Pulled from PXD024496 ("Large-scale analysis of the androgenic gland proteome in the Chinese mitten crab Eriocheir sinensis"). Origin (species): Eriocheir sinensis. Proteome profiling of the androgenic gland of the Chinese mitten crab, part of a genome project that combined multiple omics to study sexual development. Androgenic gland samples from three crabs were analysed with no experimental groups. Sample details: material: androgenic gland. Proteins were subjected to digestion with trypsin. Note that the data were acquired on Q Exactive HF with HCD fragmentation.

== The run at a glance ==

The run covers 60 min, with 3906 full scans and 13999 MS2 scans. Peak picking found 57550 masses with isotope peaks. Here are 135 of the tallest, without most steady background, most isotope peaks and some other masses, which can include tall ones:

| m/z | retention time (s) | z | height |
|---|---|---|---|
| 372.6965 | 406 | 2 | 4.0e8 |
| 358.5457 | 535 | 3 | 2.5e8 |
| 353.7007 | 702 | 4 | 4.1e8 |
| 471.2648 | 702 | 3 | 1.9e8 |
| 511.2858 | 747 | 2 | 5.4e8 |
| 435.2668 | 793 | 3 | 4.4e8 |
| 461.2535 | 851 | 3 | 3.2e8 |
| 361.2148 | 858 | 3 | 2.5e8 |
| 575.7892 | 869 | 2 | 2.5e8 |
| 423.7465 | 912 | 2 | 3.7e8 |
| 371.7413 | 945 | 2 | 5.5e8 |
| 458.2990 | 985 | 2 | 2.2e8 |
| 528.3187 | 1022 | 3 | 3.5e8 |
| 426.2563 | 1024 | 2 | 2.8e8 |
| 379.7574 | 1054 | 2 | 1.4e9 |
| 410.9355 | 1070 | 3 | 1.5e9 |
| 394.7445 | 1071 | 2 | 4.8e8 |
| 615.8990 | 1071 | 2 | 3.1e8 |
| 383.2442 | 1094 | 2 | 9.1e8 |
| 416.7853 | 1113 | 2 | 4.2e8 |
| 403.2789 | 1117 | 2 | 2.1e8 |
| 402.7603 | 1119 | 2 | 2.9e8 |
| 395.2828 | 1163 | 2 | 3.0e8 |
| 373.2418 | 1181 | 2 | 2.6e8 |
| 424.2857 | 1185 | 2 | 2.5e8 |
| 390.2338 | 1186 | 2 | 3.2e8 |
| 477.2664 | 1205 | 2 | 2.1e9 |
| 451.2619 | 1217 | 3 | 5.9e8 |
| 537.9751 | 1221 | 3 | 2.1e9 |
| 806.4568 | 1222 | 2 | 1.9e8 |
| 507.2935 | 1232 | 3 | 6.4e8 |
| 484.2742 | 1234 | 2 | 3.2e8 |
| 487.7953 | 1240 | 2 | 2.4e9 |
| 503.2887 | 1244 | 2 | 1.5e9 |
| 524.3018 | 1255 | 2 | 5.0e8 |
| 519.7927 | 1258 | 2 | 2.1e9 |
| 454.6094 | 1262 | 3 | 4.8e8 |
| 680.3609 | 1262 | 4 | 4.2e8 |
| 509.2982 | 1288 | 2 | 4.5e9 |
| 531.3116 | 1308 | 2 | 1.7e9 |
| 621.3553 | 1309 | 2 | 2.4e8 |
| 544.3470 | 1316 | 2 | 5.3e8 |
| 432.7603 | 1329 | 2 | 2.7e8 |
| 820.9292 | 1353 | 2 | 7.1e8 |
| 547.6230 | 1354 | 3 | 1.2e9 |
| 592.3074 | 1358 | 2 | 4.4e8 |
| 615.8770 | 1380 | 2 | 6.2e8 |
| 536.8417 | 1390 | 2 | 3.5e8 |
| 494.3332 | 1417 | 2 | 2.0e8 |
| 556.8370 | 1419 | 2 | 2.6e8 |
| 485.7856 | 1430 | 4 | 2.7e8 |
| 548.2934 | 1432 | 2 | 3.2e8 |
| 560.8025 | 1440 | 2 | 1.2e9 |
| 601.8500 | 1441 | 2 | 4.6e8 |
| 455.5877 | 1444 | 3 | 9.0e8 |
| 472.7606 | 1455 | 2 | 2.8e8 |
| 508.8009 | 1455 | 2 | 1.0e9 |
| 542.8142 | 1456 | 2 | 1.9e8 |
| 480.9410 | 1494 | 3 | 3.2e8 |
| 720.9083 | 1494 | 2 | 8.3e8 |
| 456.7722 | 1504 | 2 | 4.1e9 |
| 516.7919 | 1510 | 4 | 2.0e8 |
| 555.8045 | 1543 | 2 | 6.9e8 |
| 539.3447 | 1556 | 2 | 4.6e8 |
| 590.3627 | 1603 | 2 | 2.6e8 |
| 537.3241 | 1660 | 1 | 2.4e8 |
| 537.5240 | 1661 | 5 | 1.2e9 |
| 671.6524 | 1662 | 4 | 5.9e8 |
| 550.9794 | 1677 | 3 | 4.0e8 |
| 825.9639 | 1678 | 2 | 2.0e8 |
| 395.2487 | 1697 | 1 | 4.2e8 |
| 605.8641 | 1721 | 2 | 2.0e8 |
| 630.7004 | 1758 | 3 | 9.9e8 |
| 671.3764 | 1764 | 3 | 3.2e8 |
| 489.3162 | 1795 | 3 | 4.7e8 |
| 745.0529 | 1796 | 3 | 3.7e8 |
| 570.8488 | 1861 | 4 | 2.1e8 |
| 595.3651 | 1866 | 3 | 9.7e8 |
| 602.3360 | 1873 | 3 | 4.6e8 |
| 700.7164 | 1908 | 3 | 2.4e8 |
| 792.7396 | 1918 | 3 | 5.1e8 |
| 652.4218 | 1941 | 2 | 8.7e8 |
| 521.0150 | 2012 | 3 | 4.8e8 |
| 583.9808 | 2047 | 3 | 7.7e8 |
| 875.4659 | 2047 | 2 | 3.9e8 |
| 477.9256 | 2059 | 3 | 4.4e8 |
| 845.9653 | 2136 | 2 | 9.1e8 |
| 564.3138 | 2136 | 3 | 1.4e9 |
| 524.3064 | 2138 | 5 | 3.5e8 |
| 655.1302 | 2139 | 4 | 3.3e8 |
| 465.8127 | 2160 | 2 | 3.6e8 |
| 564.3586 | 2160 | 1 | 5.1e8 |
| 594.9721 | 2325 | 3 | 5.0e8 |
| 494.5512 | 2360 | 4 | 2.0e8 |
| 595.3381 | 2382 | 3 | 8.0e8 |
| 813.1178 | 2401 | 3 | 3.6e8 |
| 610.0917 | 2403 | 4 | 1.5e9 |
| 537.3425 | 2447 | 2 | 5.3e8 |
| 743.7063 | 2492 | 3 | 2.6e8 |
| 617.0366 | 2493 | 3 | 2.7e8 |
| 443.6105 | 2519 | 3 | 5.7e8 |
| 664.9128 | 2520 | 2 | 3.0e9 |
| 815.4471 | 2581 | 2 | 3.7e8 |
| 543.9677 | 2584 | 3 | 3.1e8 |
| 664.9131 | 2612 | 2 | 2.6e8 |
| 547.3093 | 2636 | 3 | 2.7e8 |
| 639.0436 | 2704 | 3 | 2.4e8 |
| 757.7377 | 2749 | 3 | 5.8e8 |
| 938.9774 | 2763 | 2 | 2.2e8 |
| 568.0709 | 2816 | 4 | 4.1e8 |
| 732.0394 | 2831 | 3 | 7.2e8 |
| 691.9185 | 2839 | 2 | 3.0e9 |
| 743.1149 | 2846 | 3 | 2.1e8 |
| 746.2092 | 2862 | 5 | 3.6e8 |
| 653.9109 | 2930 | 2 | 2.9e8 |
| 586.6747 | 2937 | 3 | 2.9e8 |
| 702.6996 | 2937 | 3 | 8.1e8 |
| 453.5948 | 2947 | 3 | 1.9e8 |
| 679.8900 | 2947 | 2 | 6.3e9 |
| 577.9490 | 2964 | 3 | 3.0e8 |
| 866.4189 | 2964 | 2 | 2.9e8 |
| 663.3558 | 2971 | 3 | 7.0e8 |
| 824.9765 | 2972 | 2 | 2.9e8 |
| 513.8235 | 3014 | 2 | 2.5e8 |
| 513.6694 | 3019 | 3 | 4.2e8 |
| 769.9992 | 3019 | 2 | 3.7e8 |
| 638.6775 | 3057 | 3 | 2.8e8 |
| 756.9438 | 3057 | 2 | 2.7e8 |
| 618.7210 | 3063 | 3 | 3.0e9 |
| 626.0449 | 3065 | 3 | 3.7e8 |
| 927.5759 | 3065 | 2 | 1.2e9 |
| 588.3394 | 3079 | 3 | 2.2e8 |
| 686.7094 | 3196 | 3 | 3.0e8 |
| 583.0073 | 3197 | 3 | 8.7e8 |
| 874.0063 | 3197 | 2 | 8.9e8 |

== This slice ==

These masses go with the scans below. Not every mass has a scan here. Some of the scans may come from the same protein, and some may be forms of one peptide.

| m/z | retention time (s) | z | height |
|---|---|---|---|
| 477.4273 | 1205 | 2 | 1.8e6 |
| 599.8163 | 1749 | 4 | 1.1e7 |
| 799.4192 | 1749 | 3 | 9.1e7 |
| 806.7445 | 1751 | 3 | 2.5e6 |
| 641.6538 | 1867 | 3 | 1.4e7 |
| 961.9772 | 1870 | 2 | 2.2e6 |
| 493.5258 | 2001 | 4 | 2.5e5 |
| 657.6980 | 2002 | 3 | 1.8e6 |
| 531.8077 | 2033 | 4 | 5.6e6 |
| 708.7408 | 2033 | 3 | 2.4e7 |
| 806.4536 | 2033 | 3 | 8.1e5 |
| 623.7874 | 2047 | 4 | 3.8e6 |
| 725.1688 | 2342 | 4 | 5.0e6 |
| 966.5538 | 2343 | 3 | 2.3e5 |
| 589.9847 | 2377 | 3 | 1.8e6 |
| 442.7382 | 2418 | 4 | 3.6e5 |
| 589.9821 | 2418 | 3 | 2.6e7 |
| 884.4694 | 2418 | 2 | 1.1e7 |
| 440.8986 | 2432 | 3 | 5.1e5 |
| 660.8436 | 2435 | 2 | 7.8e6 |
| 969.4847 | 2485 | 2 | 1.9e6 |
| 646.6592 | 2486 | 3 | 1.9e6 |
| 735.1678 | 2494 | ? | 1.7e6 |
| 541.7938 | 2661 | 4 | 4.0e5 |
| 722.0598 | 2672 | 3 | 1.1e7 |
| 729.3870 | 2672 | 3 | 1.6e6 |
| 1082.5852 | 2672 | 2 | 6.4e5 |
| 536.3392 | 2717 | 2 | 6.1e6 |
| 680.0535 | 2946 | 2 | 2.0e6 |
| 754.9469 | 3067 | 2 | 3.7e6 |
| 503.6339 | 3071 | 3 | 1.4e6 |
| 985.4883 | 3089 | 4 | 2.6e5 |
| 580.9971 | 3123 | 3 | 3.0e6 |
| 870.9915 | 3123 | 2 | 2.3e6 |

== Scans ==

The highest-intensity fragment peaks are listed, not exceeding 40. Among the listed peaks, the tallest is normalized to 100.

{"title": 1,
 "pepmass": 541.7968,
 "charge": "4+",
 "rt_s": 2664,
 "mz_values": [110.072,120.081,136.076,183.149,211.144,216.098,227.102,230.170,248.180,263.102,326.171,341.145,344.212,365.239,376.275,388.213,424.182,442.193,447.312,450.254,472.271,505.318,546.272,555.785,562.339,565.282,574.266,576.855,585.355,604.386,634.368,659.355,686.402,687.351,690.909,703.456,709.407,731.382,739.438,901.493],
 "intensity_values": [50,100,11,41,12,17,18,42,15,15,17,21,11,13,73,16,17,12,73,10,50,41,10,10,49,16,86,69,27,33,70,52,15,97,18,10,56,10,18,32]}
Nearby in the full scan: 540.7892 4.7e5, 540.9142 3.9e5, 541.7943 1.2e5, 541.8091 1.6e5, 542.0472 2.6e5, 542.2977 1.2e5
Best match: [TMT6plex]-NQLTTNPENTIFDAK[TMT6plex]
Estimated confidence: 0.99
Assigned peaks: {"imm. F": 120.081, "intact tag": 230.170, "int NPE": 341.145, "b1": 344.212, "y1": 376.275, "int TNPE": 442.193, "y2": 447.312, "b2": 472.271, "y3": 562.339, "b3": 585.355, "b4": 686.402, "y4": 709.407, "b6": 901.493}

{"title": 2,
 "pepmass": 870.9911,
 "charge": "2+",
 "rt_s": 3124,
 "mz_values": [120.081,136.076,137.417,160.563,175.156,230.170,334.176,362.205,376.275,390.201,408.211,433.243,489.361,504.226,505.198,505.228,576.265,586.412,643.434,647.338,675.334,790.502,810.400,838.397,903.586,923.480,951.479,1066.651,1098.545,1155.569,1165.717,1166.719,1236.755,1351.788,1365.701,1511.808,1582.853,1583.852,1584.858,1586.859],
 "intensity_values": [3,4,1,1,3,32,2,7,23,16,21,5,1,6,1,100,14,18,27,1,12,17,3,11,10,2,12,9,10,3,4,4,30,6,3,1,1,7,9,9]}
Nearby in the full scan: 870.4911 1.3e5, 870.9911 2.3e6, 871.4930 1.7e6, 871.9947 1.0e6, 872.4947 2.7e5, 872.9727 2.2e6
Best match: [TMT6plex]-C[Carbamidomethyl]N[Deamidated]AVYLFGPLK[TMT6plex]
Estimated confidence: 0.99
Assigned peaks: {"imm. F": 120.081, "imm. Y": 136.076, "intact tag": 230.170, "int AVY": 334.176, "a1": 362.205, "y1": 376.275, "b1": 390.201, "y2": 489.361, "b2": 505.228, "b3": 576.265, "y3": 586.412, "y4": 643.434, "a4": 647.338, "b4": 675.334, "y5": 790.502, "a5": 810.400, "b5": 838.397, "y6": 903.586, "a6": 923.480, "b6": 951.479, "y7": 1066.651, "b7": 1098.545, "b8": 1155.569, "y8": 1165.717, "y8 M+1": 1166.719, "y9": 1236.755, "y10": 1351.788, "b10": 1365.701}

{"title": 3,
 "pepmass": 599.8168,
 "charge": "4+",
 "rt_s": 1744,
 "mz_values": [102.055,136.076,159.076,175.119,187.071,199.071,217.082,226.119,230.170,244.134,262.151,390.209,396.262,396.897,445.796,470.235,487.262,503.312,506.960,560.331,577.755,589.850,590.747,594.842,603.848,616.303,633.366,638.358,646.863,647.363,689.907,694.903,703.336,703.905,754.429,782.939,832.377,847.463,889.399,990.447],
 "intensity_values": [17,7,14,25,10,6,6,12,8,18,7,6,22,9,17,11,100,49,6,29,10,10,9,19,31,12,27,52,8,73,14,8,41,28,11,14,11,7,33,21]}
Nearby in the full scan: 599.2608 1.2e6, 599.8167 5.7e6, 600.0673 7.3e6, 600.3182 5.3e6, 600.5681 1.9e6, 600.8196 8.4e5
Best match: [TMT6plex]-GFK[TMT6plex]VDNSSLTGESEPQSR
Estimated confidence: 0.99
Assigned peaks: {"imm. E": 102.055, "int TG": 159.076, "y1": 175.119, "int GE": 187.071, "int ES-H2O": 199.071, "int ES": 217.082, "int PQ": 226.119, "intact tag": 230.170, "y4^2": 244.134, "y2": 262.151, "y3": 390.209, "b3^2": 396.262, "b4^2": 445.796, "y4-NH3": 470.235, "y4": 487.262, "b5^2": 503.312, "b6^2": 560.331, "b7-H2O^2": 594.842, "b7^2": 603.848, "y5": 616.303, "b8-H2O^2": 638.358, "b8^2": 647.363, "b9-H2O^2": 694.903, "y6": 703.336, "b9^2": 703.905, "b10^2": 754.429, "b11^2": 782.939, "y7": 832.377, "b12^2": 847.463, "y8": 889.399, "y9": 990.447}

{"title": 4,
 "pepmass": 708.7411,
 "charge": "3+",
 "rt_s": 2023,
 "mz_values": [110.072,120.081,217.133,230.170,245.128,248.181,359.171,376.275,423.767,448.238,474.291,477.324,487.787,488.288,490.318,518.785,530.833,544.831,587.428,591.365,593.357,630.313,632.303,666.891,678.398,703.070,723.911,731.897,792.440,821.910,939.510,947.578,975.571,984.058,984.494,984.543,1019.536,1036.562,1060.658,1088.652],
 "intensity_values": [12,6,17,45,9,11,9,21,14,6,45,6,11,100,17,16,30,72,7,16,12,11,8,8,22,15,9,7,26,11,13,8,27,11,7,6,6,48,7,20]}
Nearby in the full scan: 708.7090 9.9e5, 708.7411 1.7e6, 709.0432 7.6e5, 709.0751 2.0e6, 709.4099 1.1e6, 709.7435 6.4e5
Best match: [TMT6plex]-K[TMT6plex]VC[Carbamidomethyl]EIPFNSTNK[TMT6plex]
Estimated confidence: 0.99
Assigned peaks: {"imm. F": 120.081, "int PF-CO": 217.133, "intact tag": 230.170, "int PF": 245.128, "int PFN": 359.171, "y1": 376.275, "b3^2": 423.767, "b4^2": 488.288, "y2": 490.318, "y7^2": 518.785, "b5^2": 544.831, "b1": 587.428, "y3": 591.365, "b6^2": 593.357, "b7^2": 666.891, "y4": 678.398, "parent-NH3^3": 703.070, "b8^2": 723.911, "y5": 792.440, "y6": 939.510, "a4": 947.578, "b4": 975.571, "y7-NH3": 1019.536, "y7": 1036.562, "a5": 1060.658, "b5": 1088.652}

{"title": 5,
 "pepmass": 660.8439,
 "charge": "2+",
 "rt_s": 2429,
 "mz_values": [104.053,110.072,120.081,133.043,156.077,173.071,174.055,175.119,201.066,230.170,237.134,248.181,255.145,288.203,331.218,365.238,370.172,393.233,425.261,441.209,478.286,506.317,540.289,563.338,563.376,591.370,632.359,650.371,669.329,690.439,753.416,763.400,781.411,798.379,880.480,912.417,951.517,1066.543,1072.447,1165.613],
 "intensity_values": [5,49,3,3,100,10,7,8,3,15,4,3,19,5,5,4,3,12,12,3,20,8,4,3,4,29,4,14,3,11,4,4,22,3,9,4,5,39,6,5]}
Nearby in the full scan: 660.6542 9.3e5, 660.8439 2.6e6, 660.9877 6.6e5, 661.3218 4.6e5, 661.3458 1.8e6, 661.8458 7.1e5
Best match: [TMT6plex]-YIGSMVADVH
Estimated confidence: 0.99
Assigned peaks: {"imm. M": 104.053, "imm. H": 110.072, "y1": 156.077, "intact tag": 230.170, "y2-H2O": 237.134, "y2": 255.145, "a1": 365.238, "y3": 370.172, "b1": 393.233, "y4": 441.209, "b2": 506.317, "b3": 563.338, "b4-H2O": 632.359, "b4": 650.371, "a5": 753.416, "b5-H2O": 763.400, "b5": 781.411, "b6": 880.480, "b7": 951.517, "b8": 1066.543, "b9": 1165.613}

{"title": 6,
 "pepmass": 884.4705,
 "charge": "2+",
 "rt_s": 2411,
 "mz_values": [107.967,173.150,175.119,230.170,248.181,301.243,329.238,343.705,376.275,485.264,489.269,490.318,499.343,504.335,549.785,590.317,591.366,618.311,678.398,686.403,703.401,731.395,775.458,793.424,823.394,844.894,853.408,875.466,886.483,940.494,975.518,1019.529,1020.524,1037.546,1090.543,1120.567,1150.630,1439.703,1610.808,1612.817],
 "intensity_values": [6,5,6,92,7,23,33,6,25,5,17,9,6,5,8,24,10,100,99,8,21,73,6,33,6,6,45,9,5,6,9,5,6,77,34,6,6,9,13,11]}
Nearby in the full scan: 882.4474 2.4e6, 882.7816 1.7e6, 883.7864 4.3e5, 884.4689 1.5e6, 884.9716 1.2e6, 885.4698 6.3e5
Compared with scan 4, the neutral mass is about 356.28 Da lighter. Recurring here: scan 4's y1, y2, y3 and y4.
Best match: [TMT6plex]-VC[Carbamidomethyl]EIPFN[Deamidated]STNK[TMT6plex]
Estimated confidence: 0.99
Assigned peaks: {"intact tag": 230.170, "a1": 301.243, "b1": 329.238, "y1": 376.275, "b2": 489.269, "y2": 490.318, "a3": 590.317, "y3": 591.366, "b3": 618.311, "y4": 678.398, "a4": 703.401, "b4": 731.395, "y5": 793.424, "parent-H2O^2": 875.466, "y6": 940.494, "b6": 975.518, "y7-H2O": 1019.529, "y7-NH3": 1020.524, "y7": 1037.546, "b7": 1090.543, "y8": 1150.630, "y10": 1439.703}

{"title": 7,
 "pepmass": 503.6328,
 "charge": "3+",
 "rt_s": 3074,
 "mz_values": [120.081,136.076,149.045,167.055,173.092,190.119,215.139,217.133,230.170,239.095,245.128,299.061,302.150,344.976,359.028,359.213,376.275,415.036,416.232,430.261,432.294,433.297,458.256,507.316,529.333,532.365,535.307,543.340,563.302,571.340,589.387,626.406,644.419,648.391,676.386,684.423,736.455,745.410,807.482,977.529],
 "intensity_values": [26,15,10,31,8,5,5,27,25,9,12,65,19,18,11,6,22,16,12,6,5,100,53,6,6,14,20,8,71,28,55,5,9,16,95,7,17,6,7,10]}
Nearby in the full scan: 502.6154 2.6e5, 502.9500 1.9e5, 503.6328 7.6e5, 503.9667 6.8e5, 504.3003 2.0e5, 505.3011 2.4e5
Best match: [TMT6plex]-EGFLPFGVGK[TMT6plex]
Estimated confidence: 0.99
Assigned peaks: {"imm. F": 120.081, "int PF-CO": 217.133, "intact tag": 230.170, "int PF": 245.128, "int PFG": 302.150, "b1": 359.213, "y1": 376.275, "b2": 416.232, "y2": 433.297, "y3": 532.365, "a3": 535.307, "b3": 563.302, "y4": 589.387, "a4": 648.391, "b4": 676.386, "y5": 736.455, "b7": 977.529}

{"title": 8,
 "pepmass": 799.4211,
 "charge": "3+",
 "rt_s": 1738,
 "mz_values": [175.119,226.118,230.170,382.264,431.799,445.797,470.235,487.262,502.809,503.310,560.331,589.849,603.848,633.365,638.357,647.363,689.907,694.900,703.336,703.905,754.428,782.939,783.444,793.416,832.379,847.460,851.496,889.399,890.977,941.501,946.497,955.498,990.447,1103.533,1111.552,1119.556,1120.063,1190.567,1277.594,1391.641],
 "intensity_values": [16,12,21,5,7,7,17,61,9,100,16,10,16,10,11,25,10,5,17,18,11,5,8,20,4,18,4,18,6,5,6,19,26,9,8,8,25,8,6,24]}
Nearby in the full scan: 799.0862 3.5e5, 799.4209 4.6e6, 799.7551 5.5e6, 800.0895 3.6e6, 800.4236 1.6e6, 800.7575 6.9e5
Same neutral mass as scan 3, in a different charge state and at about the same time. Recurring here: scan 3's b11^2, b12^2, y1, y4, y6, y7, y8 and y9.
Best match: [TMT6plex]-GFK[TMT6plex]VDNSSLTGESEPQSR
Estimated confidence: 0.99
Assigned peaks: {"y1": 175.119, "int PQ": 226.118, "intact tag": 230.170, "b4^2": 445.797, "y4-NH3": 470.235, "y4": 487.262, "b5^2": 503.310, "b6^2": 560.331, "b7^2": 603.848, "b8-H2O^2": 638.357, "b8^2": 647.363, "b9-H2O^2": 694.900, "y6": 703.336, "b9^2": 703.905, "b10^2": 754.428, "b11^2": 782.939, "b11^2 M+1": 783.444, "parent-H2O^3": 793.416, "y7": 832.379, "b12^2": 847.460, "y8": 889.399, "b13^2": 890.977, "b14-H2O^2": 946.497, "b14^2": 955.498, "y9": 990.447, "y10": 1103.533, "y11": 1190.567, "y12": 1277.594, "y13": 1391.641}

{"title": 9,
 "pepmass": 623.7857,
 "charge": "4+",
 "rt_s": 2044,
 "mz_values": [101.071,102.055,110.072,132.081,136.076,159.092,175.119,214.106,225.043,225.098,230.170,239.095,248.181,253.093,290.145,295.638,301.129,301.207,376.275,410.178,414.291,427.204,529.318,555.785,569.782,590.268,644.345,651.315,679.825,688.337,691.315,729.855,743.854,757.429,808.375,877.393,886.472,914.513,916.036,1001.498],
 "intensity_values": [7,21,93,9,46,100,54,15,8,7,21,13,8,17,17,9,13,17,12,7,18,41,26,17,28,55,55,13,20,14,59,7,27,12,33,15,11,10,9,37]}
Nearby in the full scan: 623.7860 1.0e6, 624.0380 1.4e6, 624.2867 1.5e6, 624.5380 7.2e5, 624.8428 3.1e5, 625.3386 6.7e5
Best match: [TMT6plex]-AIN[Deamidated]DLEDHYGQEWTYHDR
Estimated confidence: 0.99
Assigned peaks: {"imm. Q": 101.071, "imm. E": 102.055, "imm. H": 110.072, "imm. Y": 136.076, "imm. W": 159.092, "y1": 175.119, "y3^2": 214.106, "int DH-CO": 225.098, "intact tag": 230.170, "int DH": 253.093, "y2": 290.145, "y4^2": 295.638, "int HY": 301.129, "b1": 301.207, "y3-NH3": 410.178, "b2": 414.291, "y3": 427.204, "b3": 529.318, "b8^2": 569.782, "y4": 590.268, "b4": 644.345, "b9^2": 651.315, "b10^2": 679.825, "y5": 691.315, "b11^2": 743.854, "b5": 757.429, "b12^2": 808.375, "y6": 877.393, "b6": 886.472, "b7": 1001.498}

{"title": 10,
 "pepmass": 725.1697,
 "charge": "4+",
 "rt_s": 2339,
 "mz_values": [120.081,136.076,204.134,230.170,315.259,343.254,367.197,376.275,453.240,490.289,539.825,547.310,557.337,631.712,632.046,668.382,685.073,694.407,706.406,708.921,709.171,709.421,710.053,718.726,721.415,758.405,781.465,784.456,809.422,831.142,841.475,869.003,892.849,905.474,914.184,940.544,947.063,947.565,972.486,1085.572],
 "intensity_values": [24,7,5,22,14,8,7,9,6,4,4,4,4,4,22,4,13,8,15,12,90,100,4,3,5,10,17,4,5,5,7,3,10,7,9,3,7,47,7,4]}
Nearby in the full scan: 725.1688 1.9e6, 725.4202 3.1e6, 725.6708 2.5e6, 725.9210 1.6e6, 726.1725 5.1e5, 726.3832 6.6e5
Best match: [TMT6plex]-IM[Oxidation]GPNFVPGK[TMT6plex]K[TMT6plex]EDLYEK[TMT6plex]
Estimated confidence: 0.98
Assigned peaks: {"imm. F": 120.081, "imm. Y": 136.076, "intact tag": 230.170, "a1": 315.259, "b1": 343.254, "y1": 376.275, "b2": 490.289, "b3": 547.310, "y10^3": 632.046, "y3": 668.382, "b5-CH4SO": 694.407, "b13^3": 706.406, "parent-CH4SO^4": 709.171, "parent-CH4SO^4 M+1": 709.421, "b5": 758.405, "y4": 781.465, "y14^3": 784.456, "b16^3": 841.475, "b6": 905.474, "b7-CH4SO": 940.544, "y10^2": 947.565}

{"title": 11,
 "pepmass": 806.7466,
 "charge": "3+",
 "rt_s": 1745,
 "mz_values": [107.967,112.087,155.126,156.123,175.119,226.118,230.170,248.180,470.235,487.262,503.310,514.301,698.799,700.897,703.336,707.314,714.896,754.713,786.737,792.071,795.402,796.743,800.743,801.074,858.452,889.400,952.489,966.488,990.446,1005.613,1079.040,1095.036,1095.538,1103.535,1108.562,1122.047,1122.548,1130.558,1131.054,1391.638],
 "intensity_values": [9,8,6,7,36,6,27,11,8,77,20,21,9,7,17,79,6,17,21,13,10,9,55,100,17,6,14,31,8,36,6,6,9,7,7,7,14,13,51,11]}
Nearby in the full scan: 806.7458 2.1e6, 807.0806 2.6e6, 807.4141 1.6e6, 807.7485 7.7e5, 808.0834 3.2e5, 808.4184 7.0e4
Best match: [TMT6plex]-GFK[TMT6plex]VDNSSLTGESEPQSR with a sodium ion in place of a proton (+21.982 Da) (unlocalised)
Estimated confidence: 0.40
Assigned peaks: {"imm. R-NH3": 112.087, "y1": 175.119, "int PQ": 226.118, "intact tag": 230.170, "y4-NH3": 470.235, "y4": 487.262, "b5^2": 514.301, "y6": 703.336, "b9^2": 714.896, "parent-H2O^3": 800.743, "parent-NH3^3": 801.074, "b12^2": 858.452, "y8": 889.400, "b14^2": 966.488, "y9": 990.446, "b16^2": 1079.040, "y10": 1103.535, "y13": 1391.638}

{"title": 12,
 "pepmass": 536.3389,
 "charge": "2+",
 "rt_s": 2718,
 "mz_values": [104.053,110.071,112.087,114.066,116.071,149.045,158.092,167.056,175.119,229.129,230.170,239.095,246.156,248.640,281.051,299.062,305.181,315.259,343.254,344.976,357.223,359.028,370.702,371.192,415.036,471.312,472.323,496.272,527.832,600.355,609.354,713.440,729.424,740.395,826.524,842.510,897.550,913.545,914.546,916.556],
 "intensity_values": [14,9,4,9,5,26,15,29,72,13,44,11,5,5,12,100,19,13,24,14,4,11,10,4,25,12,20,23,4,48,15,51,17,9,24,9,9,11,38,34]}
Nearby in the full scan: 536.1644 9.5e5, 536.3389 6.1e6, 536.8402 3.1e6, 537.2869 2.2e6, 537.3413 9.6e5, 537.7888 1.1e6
Best match: [TMT6plex]-LQELLAR
Estimated confidence: 0.98
Assigned peaks: {"imm. R-NH3": 112.087, "y1-NH3": 158.092, "y1": 175.119, "y2-NH3": 229.129, "intact tag": 230.170, "y2": 246.156, "a1": 315.259, "b1": 343.254, "int QEL": 371.192, "b2": 471.312, "y4": 472.323, "b3": 600.355, "b4": 713.440, "y6": 729.424, "b5": 826.524}

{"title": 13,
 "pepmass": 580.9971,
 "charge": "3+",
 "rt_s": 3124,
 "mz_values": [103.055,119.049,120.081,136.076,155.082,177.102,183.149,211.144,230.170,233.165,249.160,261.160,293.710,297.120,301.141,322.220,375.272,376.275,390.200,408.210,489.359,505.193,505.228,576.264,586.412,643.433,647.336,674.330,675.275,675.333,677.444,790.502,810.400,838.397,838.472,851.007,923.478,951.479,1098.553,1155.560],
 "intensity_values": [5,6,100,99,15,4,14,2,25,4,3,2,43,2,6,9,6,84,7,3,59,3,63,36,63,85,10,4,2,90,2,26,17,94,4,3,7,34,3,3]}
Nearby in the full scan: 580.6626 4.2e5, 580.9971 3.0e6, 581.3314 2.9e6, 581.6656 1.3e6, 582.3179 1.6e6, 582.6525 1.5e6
The same neutral mass as scan 2, at another charge and at about the same time. The peaks in common include that scan's b6, b7, b8, y1, y2, y3, y4 and y5.
Best match: [TMT6plex]-C[Carbamidomethyl]N[Deamidated]AVYLFGPLK[TMT6plex]
Estimated confidence: 0.99
Assigned peaks: {"imm. F": 120.081, "imm. Y": 136.076, "int GP": 155.082, "int PL-CO": 183.149, "int PL": 211.144, "intact tag": 230.170, "int LF-CO": 233.165, "int LF": 261.160, "y3^2": 293.710, "y4^2": 322.220, "y1": 376.275, "b1": 390.200, "y2": 489.359, "b2": 505.228, "b3": 576.264, "y3": 586.412, "y4": 643.433, "a4": 647.336, "b4": 675.333, "y5": 790.502, "a5": 810.400, "b5": 838.397, "b6": 951.479, "b7": 1098.553, "b8": 1155.560}

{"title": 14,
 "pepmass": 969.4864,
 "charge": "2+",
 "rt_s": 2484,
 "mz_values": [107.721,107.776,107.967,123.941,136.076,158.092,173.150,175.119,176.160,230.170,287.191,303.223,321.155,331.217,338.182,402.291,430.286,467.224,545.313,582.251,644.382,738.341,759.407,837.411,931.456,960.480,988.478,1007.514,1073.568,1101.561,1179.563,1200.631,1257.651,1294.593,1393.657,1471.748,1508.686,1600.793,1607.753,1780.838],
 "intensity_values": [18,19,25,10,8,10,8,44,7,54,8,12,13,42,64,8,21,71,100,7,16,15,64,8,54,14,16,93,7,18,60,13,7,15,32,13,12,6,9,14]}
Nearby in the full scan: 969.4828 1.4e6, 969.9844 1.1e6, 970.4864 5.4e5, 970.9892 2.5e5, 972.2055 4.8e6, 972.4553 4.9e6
Best match: [TMT6plex]-TVDVN[Deamidated]GDGLVGVDEYR
Estimated confidence: 0.99
Assigned peaks: {"imm. Y": 136.076, "y1-NH3": 158.092, "y1": 175.119, "intact tag": 230.170, "a1": 303.223, "y2-NH3": 321.155, "b1": 331.217, "y2": 338.182, "a2": 402.291, "b2": 430.286, "y3": 467.224, "b3": 545.313, "y4": 582.251, "b4": 644.382, "y6": 738.341, "b5": 759.407, "y7": 837.411, "b7": 931.456, "parent-H2O^2": 960.480, "b8": 988.478, "y9": 1007.514, "a9": 1073.568, "b9": 1101.561, "y11": 1179.563, "b10": 1200.631, "b11": 1257.651, "y12": 1294.593, "y13": 1393.657, "b13": 1471.748, "y14": 1508.686, "b14": 1600.793, "y15": 1607.753}

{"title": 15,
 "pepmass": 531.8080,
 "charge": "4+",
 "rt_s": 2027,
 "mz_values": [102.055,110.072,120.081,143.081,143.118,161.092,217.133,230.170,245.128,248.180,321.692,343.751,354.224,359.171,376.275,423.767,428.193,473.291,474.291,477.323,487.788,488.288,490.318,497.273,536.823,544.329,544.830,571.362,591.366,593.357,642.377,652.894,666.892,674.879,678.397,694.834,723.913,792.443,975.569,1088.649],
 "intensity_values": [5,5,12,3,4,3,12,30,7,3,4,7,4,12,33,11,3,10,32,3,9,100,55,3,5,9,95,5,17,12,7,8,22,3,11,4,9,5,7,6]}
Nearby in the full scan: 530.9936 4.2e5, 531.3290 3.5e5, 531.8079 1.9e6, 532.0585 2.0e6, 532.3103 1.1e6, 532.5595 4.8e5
The same neutral mass as scan 4, at another charge and at about the same time. Recurring here: scan 4's b6^2, b7^2, b8^2, y1, y2, y3, y4 and y5.
Best match: [TMT6plex]-K[TMT6plex]VC[Carbamidomethyl]EIPFNSTNK[TMT6plex]
Estimated confidence: 0.99
Assigned peaks: {"imm. E": 102.055, "imm. F": 120.081, "int PF-CO": 217.133, "intact tag": 230.170, "int PF": 245.128, "b2^2": 343.751, "int PFN": 359.171, "y1": 376.275, "b3^2": 423.767, "y2-NH3": 473.291, "b4^2": 488.288, "y2": 490.318, "b5^2": 544.830, "y3": 591.366, "b6^2": 593.357, "b7^2": 666.892, "y4": 678.397, "b8^2": 723.913, "y5": 792.443, "b4": 975.569, "b5": 1088.649}

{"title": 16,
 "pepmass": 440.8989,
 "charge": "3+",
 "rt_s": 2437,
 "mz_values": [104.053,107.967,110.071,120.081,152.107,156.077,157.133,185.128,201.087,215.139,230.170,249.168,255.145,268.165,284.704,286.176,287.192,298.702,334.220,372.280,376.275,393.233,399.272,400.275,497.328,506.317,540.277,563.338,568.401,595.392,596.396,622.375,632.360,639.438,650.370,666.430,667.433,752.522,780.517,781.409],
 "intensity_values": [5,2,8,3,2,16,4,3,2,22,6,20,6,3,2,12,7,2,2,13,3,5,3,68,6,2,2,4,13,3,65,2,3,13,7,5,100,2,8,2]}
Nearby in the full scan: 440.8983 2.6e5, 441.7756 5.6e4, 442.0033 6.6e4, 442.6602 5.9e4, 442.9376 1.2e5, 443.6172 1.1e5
Same neutral mass as scan 5, at another charge and at about the same time. The peaks in common include that scan's b1, b2, b3, b4, b5, y1 and y2.
Best match: [TMT6plex]-YIGSMVADVH
Estimated confidence: 0.90
Assigned peaks: {"imm. M": 104.053, "imm. H": 110.071, "y1": 156.077, "intact tag": 230.170, "y2": 255.145, "b1": 393.233, "b2": 506.317, "y5": 540.277, "b3": 563.338, "a4": 622.375, "b4-H2O": 632.360, "b4": 650.370, "b5": 781.409}

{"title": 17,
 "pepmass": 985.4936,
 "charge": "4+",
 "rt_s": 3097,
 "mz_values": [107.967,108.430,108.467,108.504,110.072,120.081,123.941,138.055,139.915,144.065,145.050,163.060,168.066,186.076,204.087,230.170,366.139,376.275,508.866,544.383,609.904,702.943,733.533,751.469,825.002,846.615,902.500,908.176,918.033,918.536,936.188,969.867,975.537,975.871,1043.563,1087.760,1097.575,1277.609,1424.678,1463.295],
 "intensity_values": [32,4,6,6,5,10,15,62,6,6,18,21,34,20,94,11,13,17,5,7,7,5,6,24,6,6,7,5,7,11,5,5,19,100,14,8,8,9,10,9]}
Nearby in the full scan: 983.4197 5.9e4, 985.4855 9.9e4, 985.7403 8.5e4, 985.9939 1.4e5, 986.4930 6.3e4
Best match: [TMT6plex]-SN[Glycan:HexNAc2Hex5]ETQVGEFPWMAAVLK[TMT6plex]K[TMT6plex]
Estimated confidence: 0.90
Assigned peaks: {"imm. F": 120.081, "ox HexNAc fragment": 138.055, "ox HexNAc fragment": 144.065, "ox HexNAc-2H2O": 168.066, "ox HexNAc-H2O": 186.076, "ox HexNAc": 204.087, "intact tag": 230.170, "ox HexHexNAc": 366.139, "y1": 376.275, "y5^2": 508.866, "y6^2": 544.383, "y7^2": 609.904, "y8^2": 702.943, "y2": 733.533, "y9^2": 751.469, "y10^2": 825.002, "y3": 846.615, "Y0^3": 908.176, "y12^2": 918.033, "y12^2 M+1": 918.536, "Y1^3": 975.871, "Y2^3": 1043.563, "y6": 1087.760, "Y3^3": 1097.575, "Y1^2": 1463.295}

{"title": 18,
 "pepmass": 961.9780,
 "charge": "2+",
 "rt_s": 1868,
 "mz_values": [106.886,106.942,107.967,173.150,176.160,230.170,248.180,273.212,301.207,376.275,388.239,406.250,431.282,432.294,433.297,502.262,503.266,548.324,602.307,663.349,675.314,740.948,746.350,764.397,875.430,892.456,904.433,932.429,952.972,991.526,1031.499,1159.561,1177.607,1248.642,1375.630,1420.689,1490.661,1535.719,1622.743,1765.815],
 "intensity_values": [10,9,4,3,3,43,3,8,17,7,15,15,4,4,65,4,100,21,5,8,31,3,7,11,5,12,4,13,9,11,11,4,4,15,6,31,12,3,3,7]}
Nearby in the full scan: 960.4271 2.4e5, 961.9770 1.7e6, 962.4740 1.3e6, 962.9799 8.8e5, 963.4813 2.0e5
Best match: [TMT6plex]-ASN[Deamidated]GDAWVQTDDGK[TMT6plex]
Estimated confidence: 0.99
Assigned peaks: {"intact tag": 230.170, "a1": 273.212, "b1": 301.207, "y1": 376.275, "b2": 388.239, "y2": 433.297, "b3": 503.266, "y3": 548.324, "y4": 663.349, "b5": 675.314, "b6": 746.350, "y5": 764.397, "y6-NH3": 875.430, "y6": 892.456, "a7": 904.433, "b7": 932.429, "parent-H2O^2": 952.972, "y7": 991.526, "b8": 1031.499, "b9": 1159.561, "y8": 1177.607, "y9": 1248.642, "b11": 1375.630, "y11": 1420.689, "b12": 1490.661, "y12": 1535.719, "y13": 1622.743}

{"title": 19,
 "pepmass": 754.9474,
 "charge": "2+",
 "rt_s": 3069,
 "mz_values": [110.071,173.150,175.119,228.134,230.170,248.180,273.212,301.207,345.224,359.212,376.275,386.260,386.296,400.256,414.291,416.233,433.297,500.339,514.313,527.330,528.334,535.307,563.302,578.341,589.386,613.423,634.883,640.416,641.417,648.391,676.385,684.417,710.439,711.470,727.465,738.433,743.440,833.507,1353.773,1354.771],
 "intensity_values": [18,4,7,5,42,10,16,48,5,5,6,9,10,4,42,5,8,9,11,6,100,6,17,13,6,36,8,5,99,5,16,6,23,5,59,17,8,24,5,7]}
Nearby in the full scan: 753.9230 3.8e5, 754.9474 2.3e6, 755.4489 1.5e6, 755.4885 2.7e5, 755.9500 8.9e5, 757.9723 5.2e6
The same neutral mass as scan 7, in a different charge state and at about the same time. Recurring here: that scan's b1, b2, b3, b4, y1, y2 and y4.
Best match: [TMT6plex]-EGFLPFGVGK[TMT6plex]
Estimated confidence: 0.90
Assigned peaks: {"intact tag": 230.170, "b1": 359.212, "y1": 376.275, "b2": 416.233, "y2": 433.297, "a3": 535.307, "b3": 563.302, "y4": 589.386, "a4": 648.391, "b4": 676.385, "y6": 833.507}

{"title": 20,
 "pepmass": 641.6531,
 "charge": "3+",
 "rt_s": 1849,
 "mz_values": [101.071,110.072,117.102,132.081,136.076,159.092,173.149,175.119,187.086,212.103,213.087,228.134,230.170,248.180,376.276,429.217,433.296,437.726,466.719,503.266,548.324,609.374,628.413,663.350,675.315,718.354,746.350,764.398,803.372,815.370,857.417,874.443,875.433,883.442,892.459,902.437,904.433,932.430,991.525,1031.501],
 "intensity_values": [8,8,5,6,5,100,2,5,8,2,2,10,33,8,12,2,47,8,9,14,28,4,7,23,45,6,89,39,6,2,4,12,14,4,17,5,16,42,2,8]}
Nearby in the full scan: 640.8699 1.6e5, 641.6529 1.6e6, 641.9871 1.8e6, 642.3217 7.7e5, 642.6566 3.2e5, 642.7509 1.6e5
The same neutral mass as scan 18, in a different charge state and at about the same time. Shared peaks include scan 18's b8, y1, y2, y3, y4, y5, y6 and y7.
Best match: [TMT6plex]-ASN[Deamidated]GDAWVQTDDGK[TMT6plex]
Estimated confidence: 0.95
Assigned peaks: {"imm. Q": 101.071, "imm. W": 159.092, "int VQ": 228.134, "intact tag": 230.170, "y1": 376.276, "y2": 433.296, "y6-H2O^2": 437.726, "b3": 503.266, "y3": 548.324, "y4": 663.350, "b5": 675.315, "a6": 718.354, "b6": 746.350, "y5": 764.398, "y13-NH3^2": 803.372, "y6-H2O": 874.443, "y6-NH3": 875.433, "y6": 892.459, "a7": 904.433, "b7": 932.430, "y7": 991.525, "b8": 1031.501}

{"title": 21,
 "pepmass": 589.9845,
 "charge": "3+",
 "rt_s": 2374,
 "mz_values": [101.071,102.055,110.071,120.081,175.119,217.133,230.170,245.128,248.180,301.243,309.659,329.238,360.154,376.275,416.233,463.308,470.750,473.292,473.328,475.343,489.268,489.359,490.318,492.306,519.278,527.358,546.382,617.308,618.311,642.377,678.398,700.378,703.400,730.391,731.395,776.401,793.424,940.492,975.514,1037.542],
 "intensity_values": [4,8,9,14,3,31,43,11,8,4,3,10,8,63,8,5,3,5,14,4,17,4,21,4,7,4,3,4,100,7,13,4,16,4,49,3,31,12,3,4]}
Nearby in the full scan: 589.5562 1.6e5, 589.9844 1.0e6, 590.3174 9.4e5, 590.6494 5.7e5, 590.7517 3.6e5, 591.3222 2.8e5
The same neutral mass as scan 6, in a different charge state. Recurring here: scan 6's b4, b6, y1, y2, y4, y5, y6 and y7.
Best match: [TMT6plex]-VC[Carbamidomethyl]EIPFN[Deamidated]STNK[TMT6plex]
Estimated confidence: 0.99
Assigned peaks: {"imm. E": 102.055, "imm. F": 120.081, "int PF-CO": 217.133, "intact tag": 230.170, "int PF": 245.128, "a1": 301.243, "b1": 329.238, "int PFN[Deamidated]": 360.154, "y1": 376.275, "y6^2": 470.750, "y2-NH3": 473.292, "b2": 489.268, "y2": 490.318, "y7^2": 519.278, "b3": 618.311, "y4": 678.398, "a4": 703.400, "b4": 731.395, "y5-NH3": 776.401, "y5": 793.424, "y6": 940.492, "b6": 975.514, "y7": 1037.542}

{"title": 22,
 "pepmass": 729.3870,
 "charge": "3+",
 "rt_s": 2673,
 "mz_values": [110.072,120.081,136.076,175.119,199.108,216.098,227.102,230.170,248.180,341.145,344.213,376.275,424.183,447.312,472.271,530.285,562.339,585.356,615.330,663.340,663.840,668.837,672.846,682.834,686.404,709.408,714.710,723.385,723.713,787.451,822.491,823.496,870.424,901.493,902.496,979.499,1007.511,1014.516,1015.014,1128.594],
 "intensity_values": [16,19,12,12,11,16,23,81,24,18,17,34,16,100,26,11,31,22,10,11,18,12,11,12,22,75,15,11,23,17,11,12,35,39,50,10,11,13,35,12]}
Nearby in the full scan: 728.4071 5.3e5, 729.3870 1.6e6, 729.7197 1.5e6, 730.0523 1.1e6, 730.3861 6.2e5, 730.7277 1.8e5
Compared with scan 1, this peptide measures about 21.98 Da heavier. Shared peaks include scan 1's b2, b3, b4, b6, y1, y2, y3 and y4.
Best match: [TMT6plex]-NQLTTNPENTIFDAK[TMT6plex] with a sodium ion in place of a proton (+21.982 Da) (unlocalised)
Estimated confidence: 0.90
Assigned peaks: {"imm. F": 120.081, "int TN": 216.098, "intact tag": 230.170, "b1": 344.213, "y1": 376.275, "y2": 447.312, "b2": 472.271, "y3": 562.339, "b3": 585.356, "b4": 686.404, "y4": 709.408, "parent-H2O^3": 723.385, "parent-NH3^3": 723.713, "b5": 787.451, "y5": 822.491, "b6": 901.493}

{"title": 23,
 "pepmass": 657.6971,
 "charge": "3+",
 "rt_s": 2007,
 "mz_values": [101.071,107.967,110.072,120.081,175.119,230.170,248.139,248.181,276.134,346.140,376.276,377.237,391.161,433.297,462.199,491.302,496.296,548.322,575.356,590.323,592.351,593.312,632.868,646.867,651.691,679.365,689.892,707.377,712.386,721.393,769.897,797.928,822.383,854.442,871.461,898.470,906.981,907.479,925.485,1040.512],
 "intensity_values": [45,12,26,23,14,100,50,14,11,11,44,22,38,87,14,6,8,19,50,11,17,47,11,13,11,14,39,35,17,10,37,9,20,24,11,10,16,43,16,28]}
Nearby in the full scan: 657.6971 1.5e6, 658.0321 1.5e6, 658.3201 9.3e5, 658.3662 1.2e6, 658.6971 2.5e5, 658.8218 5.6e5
Best match: [TMT6plex]-FTN[Deamidated]NDK[TMT6plex]IMN[Deamidated]GK[TMT6plex]
Estimated confidence: 0.98
Assigned peaks: {"imm. F": 120.081, "intact tag": 230.170, "y1": 376.276, "b1": 377.237, "y2": 433.297, "y3": 548.322, "y6^2": 575.356, "b6^2": 590.323, "b3": 593.312, "y7^2": 632.868, "b7^2": 646.867, "parent-H2O^3": 651.691, "y4": 679.365, "y8^2": 689.892, "b8^2": 712.386, "b9^2": 769.897, "y10^2": 797.928, "b5": 822.383}

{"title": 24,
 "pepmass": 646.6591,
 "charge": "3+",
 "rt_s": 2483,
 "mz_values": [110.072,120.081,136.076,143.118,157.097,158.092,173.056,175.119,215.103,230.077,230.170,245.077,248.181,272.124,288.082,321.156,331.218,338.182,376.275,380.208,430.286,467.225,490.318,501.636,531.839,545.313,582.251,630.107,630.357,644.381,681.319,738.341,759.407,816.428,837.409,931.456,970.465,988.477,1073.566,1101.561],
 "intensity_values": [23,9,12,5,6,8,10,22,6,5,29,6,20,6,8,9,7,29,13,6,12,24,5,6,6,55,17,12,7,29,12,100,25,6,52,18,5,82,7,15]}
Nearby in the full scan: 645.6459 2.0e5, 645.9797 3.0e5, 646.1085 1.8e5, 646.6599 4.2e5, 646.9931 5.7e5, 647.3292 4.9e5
Same neutral mass as scan 14, in a different charge state and at about the same time. Shared peaks include scan 14's b8, b9, y1, y2, y3, y4, y6 and y7.
Best match: [TMT6plex]-TVDVN[Deamidated]GDGLVGVDEYR
Estimated confidence: 0.99
Assigned peaks: {"imm. Y": 136.076, "int VG": 157.097, "y1-NH3": 158.092, "int N[Deamidated]G": 173.056, "y1": 175.119, "int VD": 215.103, "int GDG": 230.077, "intact tag": 230.170, "int DE": 245.077, "int VN[Deamidated]G": 272.124, "int N[Deamidated]GD": 288.082, "y2-NH3": 321.156, "b1": 331.218, "y2": 338.182, "b2": 430.286, "y3": 467.225, "b3": 545.313, "y4": 582.251, "b4": 644.381, "y5": 681.319, "y6": 738.341, "b5": 759.407, "b6": 816.428, "y7": 837.409, "b7": 931.456, "b8-H2O": 970.465, "b8": 988.477, "a9": 1073.566, "b9": 1101.561}

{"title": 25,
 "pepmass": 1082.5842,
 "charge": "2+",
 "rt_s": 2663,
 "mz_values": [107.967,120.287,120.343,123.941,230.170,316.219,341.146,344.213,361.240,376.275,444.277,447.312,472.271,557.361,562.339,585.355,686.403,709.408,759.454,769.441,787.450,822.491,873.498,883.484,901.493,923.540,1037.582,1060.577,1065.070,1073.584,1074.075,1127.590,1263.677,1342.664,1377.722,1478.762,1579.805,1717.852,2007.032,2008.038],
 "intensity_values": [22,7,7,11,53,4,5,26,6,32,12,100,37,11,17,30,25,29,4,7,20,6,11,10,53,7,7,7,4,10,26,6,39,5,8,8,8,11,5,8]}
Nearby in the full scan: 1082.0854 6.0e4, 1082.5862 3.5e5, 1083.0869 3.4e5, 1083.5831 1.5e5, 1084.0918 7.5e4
The same neutral mass as scan 1, in a different charge state and at about the same time. Recurring here: scan 1's b2, b3, b4, b6, y1, y2, y3 and y4.
Best match: [TMT6plex]-NQLTTNPENTIFDAK[TMT6plex]
Estimated confidence: 0.99
Assigned peaks: {"intact tag": 230.170, "a1": 316.219, "int NPE": 341.146, "b1": 344.213, "y1": 376.275, "a2": 444.277, "y2": 447.312, "b2": 472.271, "a3": 557.361, "y3": 562.339, "b3": 585.355, "b4": 686.403, "y4": 709.408, "a5": 759.454, "b5-H2O": 769.441, "b5": 787.450, "y5": 822.491, "a6": 873.498, "b6-H2O": 883.484, "b6": 901.493, "y6": 923.540, "y7": 1037.582, "parent-H2O^2": 1073.584, "parent-NH3^2": 1074.075, "b8": 1127.590, "y9": 1263.677, "y10": 1377.722, "y11": 1478.762, "y12": 1579.805, "b13": 1717.852}

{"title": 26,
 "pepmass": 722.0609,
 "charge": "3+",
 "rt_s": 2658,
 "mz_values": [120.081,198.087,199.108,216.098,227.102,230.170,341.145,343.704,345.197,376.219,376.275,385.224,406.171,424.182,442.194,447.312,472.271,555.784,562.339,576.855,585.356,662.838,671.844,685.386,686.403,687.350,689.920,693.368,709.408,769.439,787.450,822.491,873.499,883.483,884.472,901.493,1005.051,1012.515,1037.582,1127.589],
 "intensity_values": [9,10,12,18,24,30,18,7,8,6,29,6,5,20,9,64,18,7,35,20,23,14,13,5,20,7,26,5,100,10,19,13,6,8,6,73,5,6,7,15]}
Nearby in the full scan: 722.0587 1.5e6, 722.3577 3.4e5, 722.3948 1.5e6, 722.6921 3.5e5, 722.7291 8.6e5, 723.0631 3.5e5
The same neutral mass as scan 1, at another charge and at about the same time. Shared peaks include scan 1's b2, b3, b4, b6, y1, y2, y3 and y4.
Best match: [TMT6plex]-NQLTTNPENTIFDAK[TMT6plex]
Estimated confidence: 0.99
Assigned peaks: {"imm. F": 120.081, "int TN-H2O": 198.087, "int PE-CO": 199.108, "int TN": 216.098, "int PE": 227.102, "intact tag": 230.170, "int NPE": 341.145, "y1": 376.275, "int TNPE": 442.194, "y2": 447.312, "b2": 472.271, "y3": 562.339, "b3": 585.356, "b4": 686.403, "y4": 709.408, "b5-H2O": 769.439, "b5": 787.450, "y5": 822.491, "a6": 873.499, "b6-H2O": 883.483, "b6-NH3": 884.472, "b6": 901.493, "y7": 1037.582, "b8": 1127.589}

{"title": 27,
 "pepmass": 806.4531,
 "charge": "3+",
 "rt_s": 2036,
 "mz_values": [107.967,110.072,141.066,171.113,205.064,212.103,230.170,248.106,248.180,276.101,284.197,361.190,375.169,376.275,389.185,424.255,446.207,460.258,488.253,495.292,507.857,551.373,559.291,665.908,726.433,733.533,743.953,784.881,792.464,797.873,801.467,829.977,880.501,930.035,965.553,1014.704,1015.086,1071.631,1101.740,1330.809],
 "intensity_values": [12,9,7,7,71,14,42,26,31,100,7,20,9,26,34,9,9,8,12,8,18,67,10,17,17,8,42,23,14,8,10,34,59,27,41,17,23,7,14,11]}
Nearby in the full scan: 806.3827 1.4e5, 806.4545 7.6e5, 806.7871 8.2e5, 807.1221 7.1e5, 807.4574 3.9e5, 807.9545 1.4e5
Best match: M[Oxidation]GAIVAVTGDGVNDSPALK[TMT6plex]K[TMT6plex]
Estimated confidence: 0.99
Assigned peaks: {"b2-CH4SO": 141.066, "int VA": 171.113, "b2": 205.064, "b3-CH4SO": 212.103, "intact tag": 230.170, "a3": 248.106, "b3": 276.101, "int AIV": 284.197, "a4": 361.190, "y1": 376.275, "b4": 389.185, "b5-CH4SO": 424.255, "a5": 460.258, "b5": 488.253, "b6-CH4SO": 495.292, "y5^2": 507.857, "y6^2": 551.373, "b6": 559.291, "y8^2": 665.908, "y2": 733.533, "y10^2": 743.953, "y11-H2O^2": 792.464, "y11^2": 801.467, "y12^2": 829.977, "y13^2": 880.501, "y14^2": 930.035, "y15^2": 965.553, "y5": 1014.704, "y16^2": 1015.086, "y17^2": 1071.631, "y6": 1101.740, "y8": 1330.809}

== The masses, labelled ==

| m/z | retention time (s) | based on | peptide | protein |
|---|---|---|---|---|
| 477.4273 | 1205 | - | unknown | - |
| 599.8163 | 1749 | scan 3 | [TMT6plex]-GFK[TMT6plex]VDNSSLTGESEPQSR | Sodium/potassium-transporting ATPase subunit alpha (R4VGQ9) |
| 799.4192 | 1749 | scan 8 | [TMT6plex]-GFK[TMT6plex]VDNSSLTGESEPQSR | Sodium/potassium-transporting ATPase subunit alpha (R4VGQ9) |
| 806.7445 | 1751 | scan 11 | [TMT6plex]-GFK[TMT6plex]VDNSSLTGESEPQSR and a sodium ion in place of a proton (+21.982 Da), position not fixed by the fragments (only a guess) | Sodium/potassium-transporting ATPase subunit alpha (R4VGQ9), if the peptide is right |
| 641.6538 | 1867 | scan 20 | [TMT6plex]-ASN[Deamidated]GDAWVQTDDGK[TMT6plex] | HSP70 |
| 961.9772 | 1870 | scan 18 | [TMT6plex]-ASN[Deamidated]GDAWVQTDDGK[TMT6plex] | HSP70 |
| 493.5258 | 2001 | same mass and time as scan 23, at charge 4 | [TMT6plex]-FTN[Deamidated]NDK[TMT6plex]IMN[Deamidated]GK[TMT6plex] | Etse |
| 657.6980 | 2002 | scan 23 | [TMT6plex]-FTN[Deamidated]NDK[TMT6plex]IMN[Deamidated]GK[TMT6plex] | Etse |
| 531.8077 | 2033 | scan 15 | [TMT6plex]-K[TMT6plex]VC[Carbamidomethyl]EIPFNSTNK[TMT6plex] | Sodium/potassium-transporting ATPase subunit alpha (R4VGQ9) |
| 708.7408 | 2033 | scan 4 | [TMT6plex]-K[TMT6plex]VC[Carbamidomethyl]EIPFNSTNK[TMT6plex] | Sodium/potassium-transporting ATPase subunit alpha (R4VGQ9) |
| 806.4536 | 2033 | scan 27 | M[Oxidation]GAIVAVTGDGVNDSPALK[TMT6plex]K[TMT6plex] | Sodium/potassium-transporting ATPase subunit alpha (R4VGQ9) |
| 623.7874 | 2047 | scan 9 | [TMT6plex]-AIN[Deamidated]DLEDHYGQEWTYHDR | Sodium/potassium-transporting ATPase subunit alpha (R4VGQ9) |
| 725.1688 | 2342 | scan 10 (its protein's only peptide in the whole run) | [TMT6plex]-IM[Oxidation]GPNFVPGK[TMT6plex]K[TMT6plex]EDLYEK[TMT6plex] | EF2 (rests on one peptide) |
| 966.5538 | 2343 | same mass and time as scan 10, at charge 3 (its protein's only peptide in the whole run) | [TMT6plex]-IM[Oxidation]GPNFVPGK[TMT6plex]K[TMT6plex]EDLYEK[TMT6plex] | EF2 (rests on one peptide) |
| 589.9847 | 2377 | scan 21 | [TMT6plex]-VC[Carbamidomethyl]EIPFN[Deamidated]STNK[TMT6plex] | Sodium/potassium-transporting ATPase subunit alpha (R4VGQ9) |
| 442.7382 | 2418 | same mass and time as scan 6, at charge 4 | [TMT6plex]-VC[Carbamidomethyl]EIPFN[Deamidated]STNK[TMT6plex] | Sodium/potassium-transporting ATPase subunit alpha (R4VGQ9) |
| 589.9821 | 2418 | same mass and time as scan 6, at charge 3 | [TMT6plex]-VC[Carbamidomethyl]EIPFN[Deamidated]STNK[TMT6plex] | Sodium/potassium-transporting ATPase subunit alpha (R4VGQ9) |
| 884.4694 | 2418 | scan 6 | [TMT6plex]-VC[Carbamidomethyl]EIPFN[Deamidated]STNK[TMT6plex] | Sodium/potassium-transporting ATPase subunit alpha (R4VGQ9) |
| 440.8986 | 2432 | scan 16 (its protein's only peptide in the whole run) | [TMT6plex]-YIGSMVADVH | Fructose-1,6-bisphosphatase isozyme 2 (A0A140CZC6) (rests on one peptide) |
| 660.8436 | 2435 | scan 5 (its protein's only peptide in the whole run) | [TMT6plex]-YIGSMVADVH | Fructose-1,6-bisphosphatase isozyme 2 (A0A140CZC6) (rests on one peptide) |
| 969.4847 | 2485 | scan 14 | [TMT6plex]-TVDVN[Deamidated]GDGLVGVDEYR | a variant or close relative of SCPb |
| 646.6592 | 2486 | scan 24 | [TMT6plex]-TVDVN[Deamidated]GDGLVGVDEYR | a variant or close relative of SCPb |
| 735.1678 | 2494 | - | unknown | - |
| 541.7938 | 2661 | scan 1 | [TMT6plex]-NQLTTNPENTIFDAK[TMT6plex] | HSC70-3 |
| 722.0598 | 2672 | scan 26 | [TMT6plex]-NQLTTNPENTIFDAK[TMT6plex] | HSC70-3 |
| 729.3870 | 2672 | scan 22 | [TMT6plex]-NQLTTNPENTIFDAK[TMT6plex] with a sodium ion in place of a proton (+21.982 Da) (unlocalised) | HSC70-3 |
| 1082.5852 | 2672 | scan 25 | [TMT6plex]-NQLTTNPENTIFDAK[TMT6plex] | HSC70-3 |
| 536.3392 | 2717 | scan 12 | [TMT6plex]-LQELLAR | glutathione transferase (A0A976SHN2) |
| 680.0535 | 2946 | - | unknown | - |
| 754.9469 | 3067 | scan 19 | [TMT6plex]-EGFLPFGVGK[TMT6plex] | Cytochrome P450 CYP2 (A0A0K2CTL6) |
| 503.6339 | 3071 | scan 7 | [TMT6plex]-EGFLPFGVGK[TMT6plex] | Cytochrome P450 CYP2 (A0A0K2CTL6) |
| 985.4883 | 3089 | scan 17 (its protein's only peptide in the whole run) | [TMT6plex]-SN[Glycan:HexNAc2Hex5]ETQVGEFPWMAAVLK[TMT6plex]K[TMT6plex] | PPAF (rests on one peptide) |
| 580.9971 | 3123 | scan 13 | [TMT6plex]-C[Carbamidomethyl]N[Deamidated]AVYLFGPLK[TMT6plex] | SCPb |
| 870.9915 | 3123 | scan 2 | [TMT6plex]-C[Carbamidomethyl]N[Deamidated]AVYLFGPLK[TMT6plex] | SCPb |

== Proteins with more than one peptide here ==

- Scans 2, 13, 14 and 24: 2 peptides of Sarcoplasmic calcium-binding protein variant b (SCPb, A0A0B5JGW7, Eriocheir sinensis) or of its close relatives.
- Scans 3, 4, 6, 8, 9, 15, 21 and 27: 5 peptides of Sodium/potassium-transporting ATPase subunit alpha (R4VGQ9, Eriocheir sinensis). These scans cover residues 224-241, 490-501, 722-741 and 908-925 of its 1037 residues. Scan 11 may belong here too.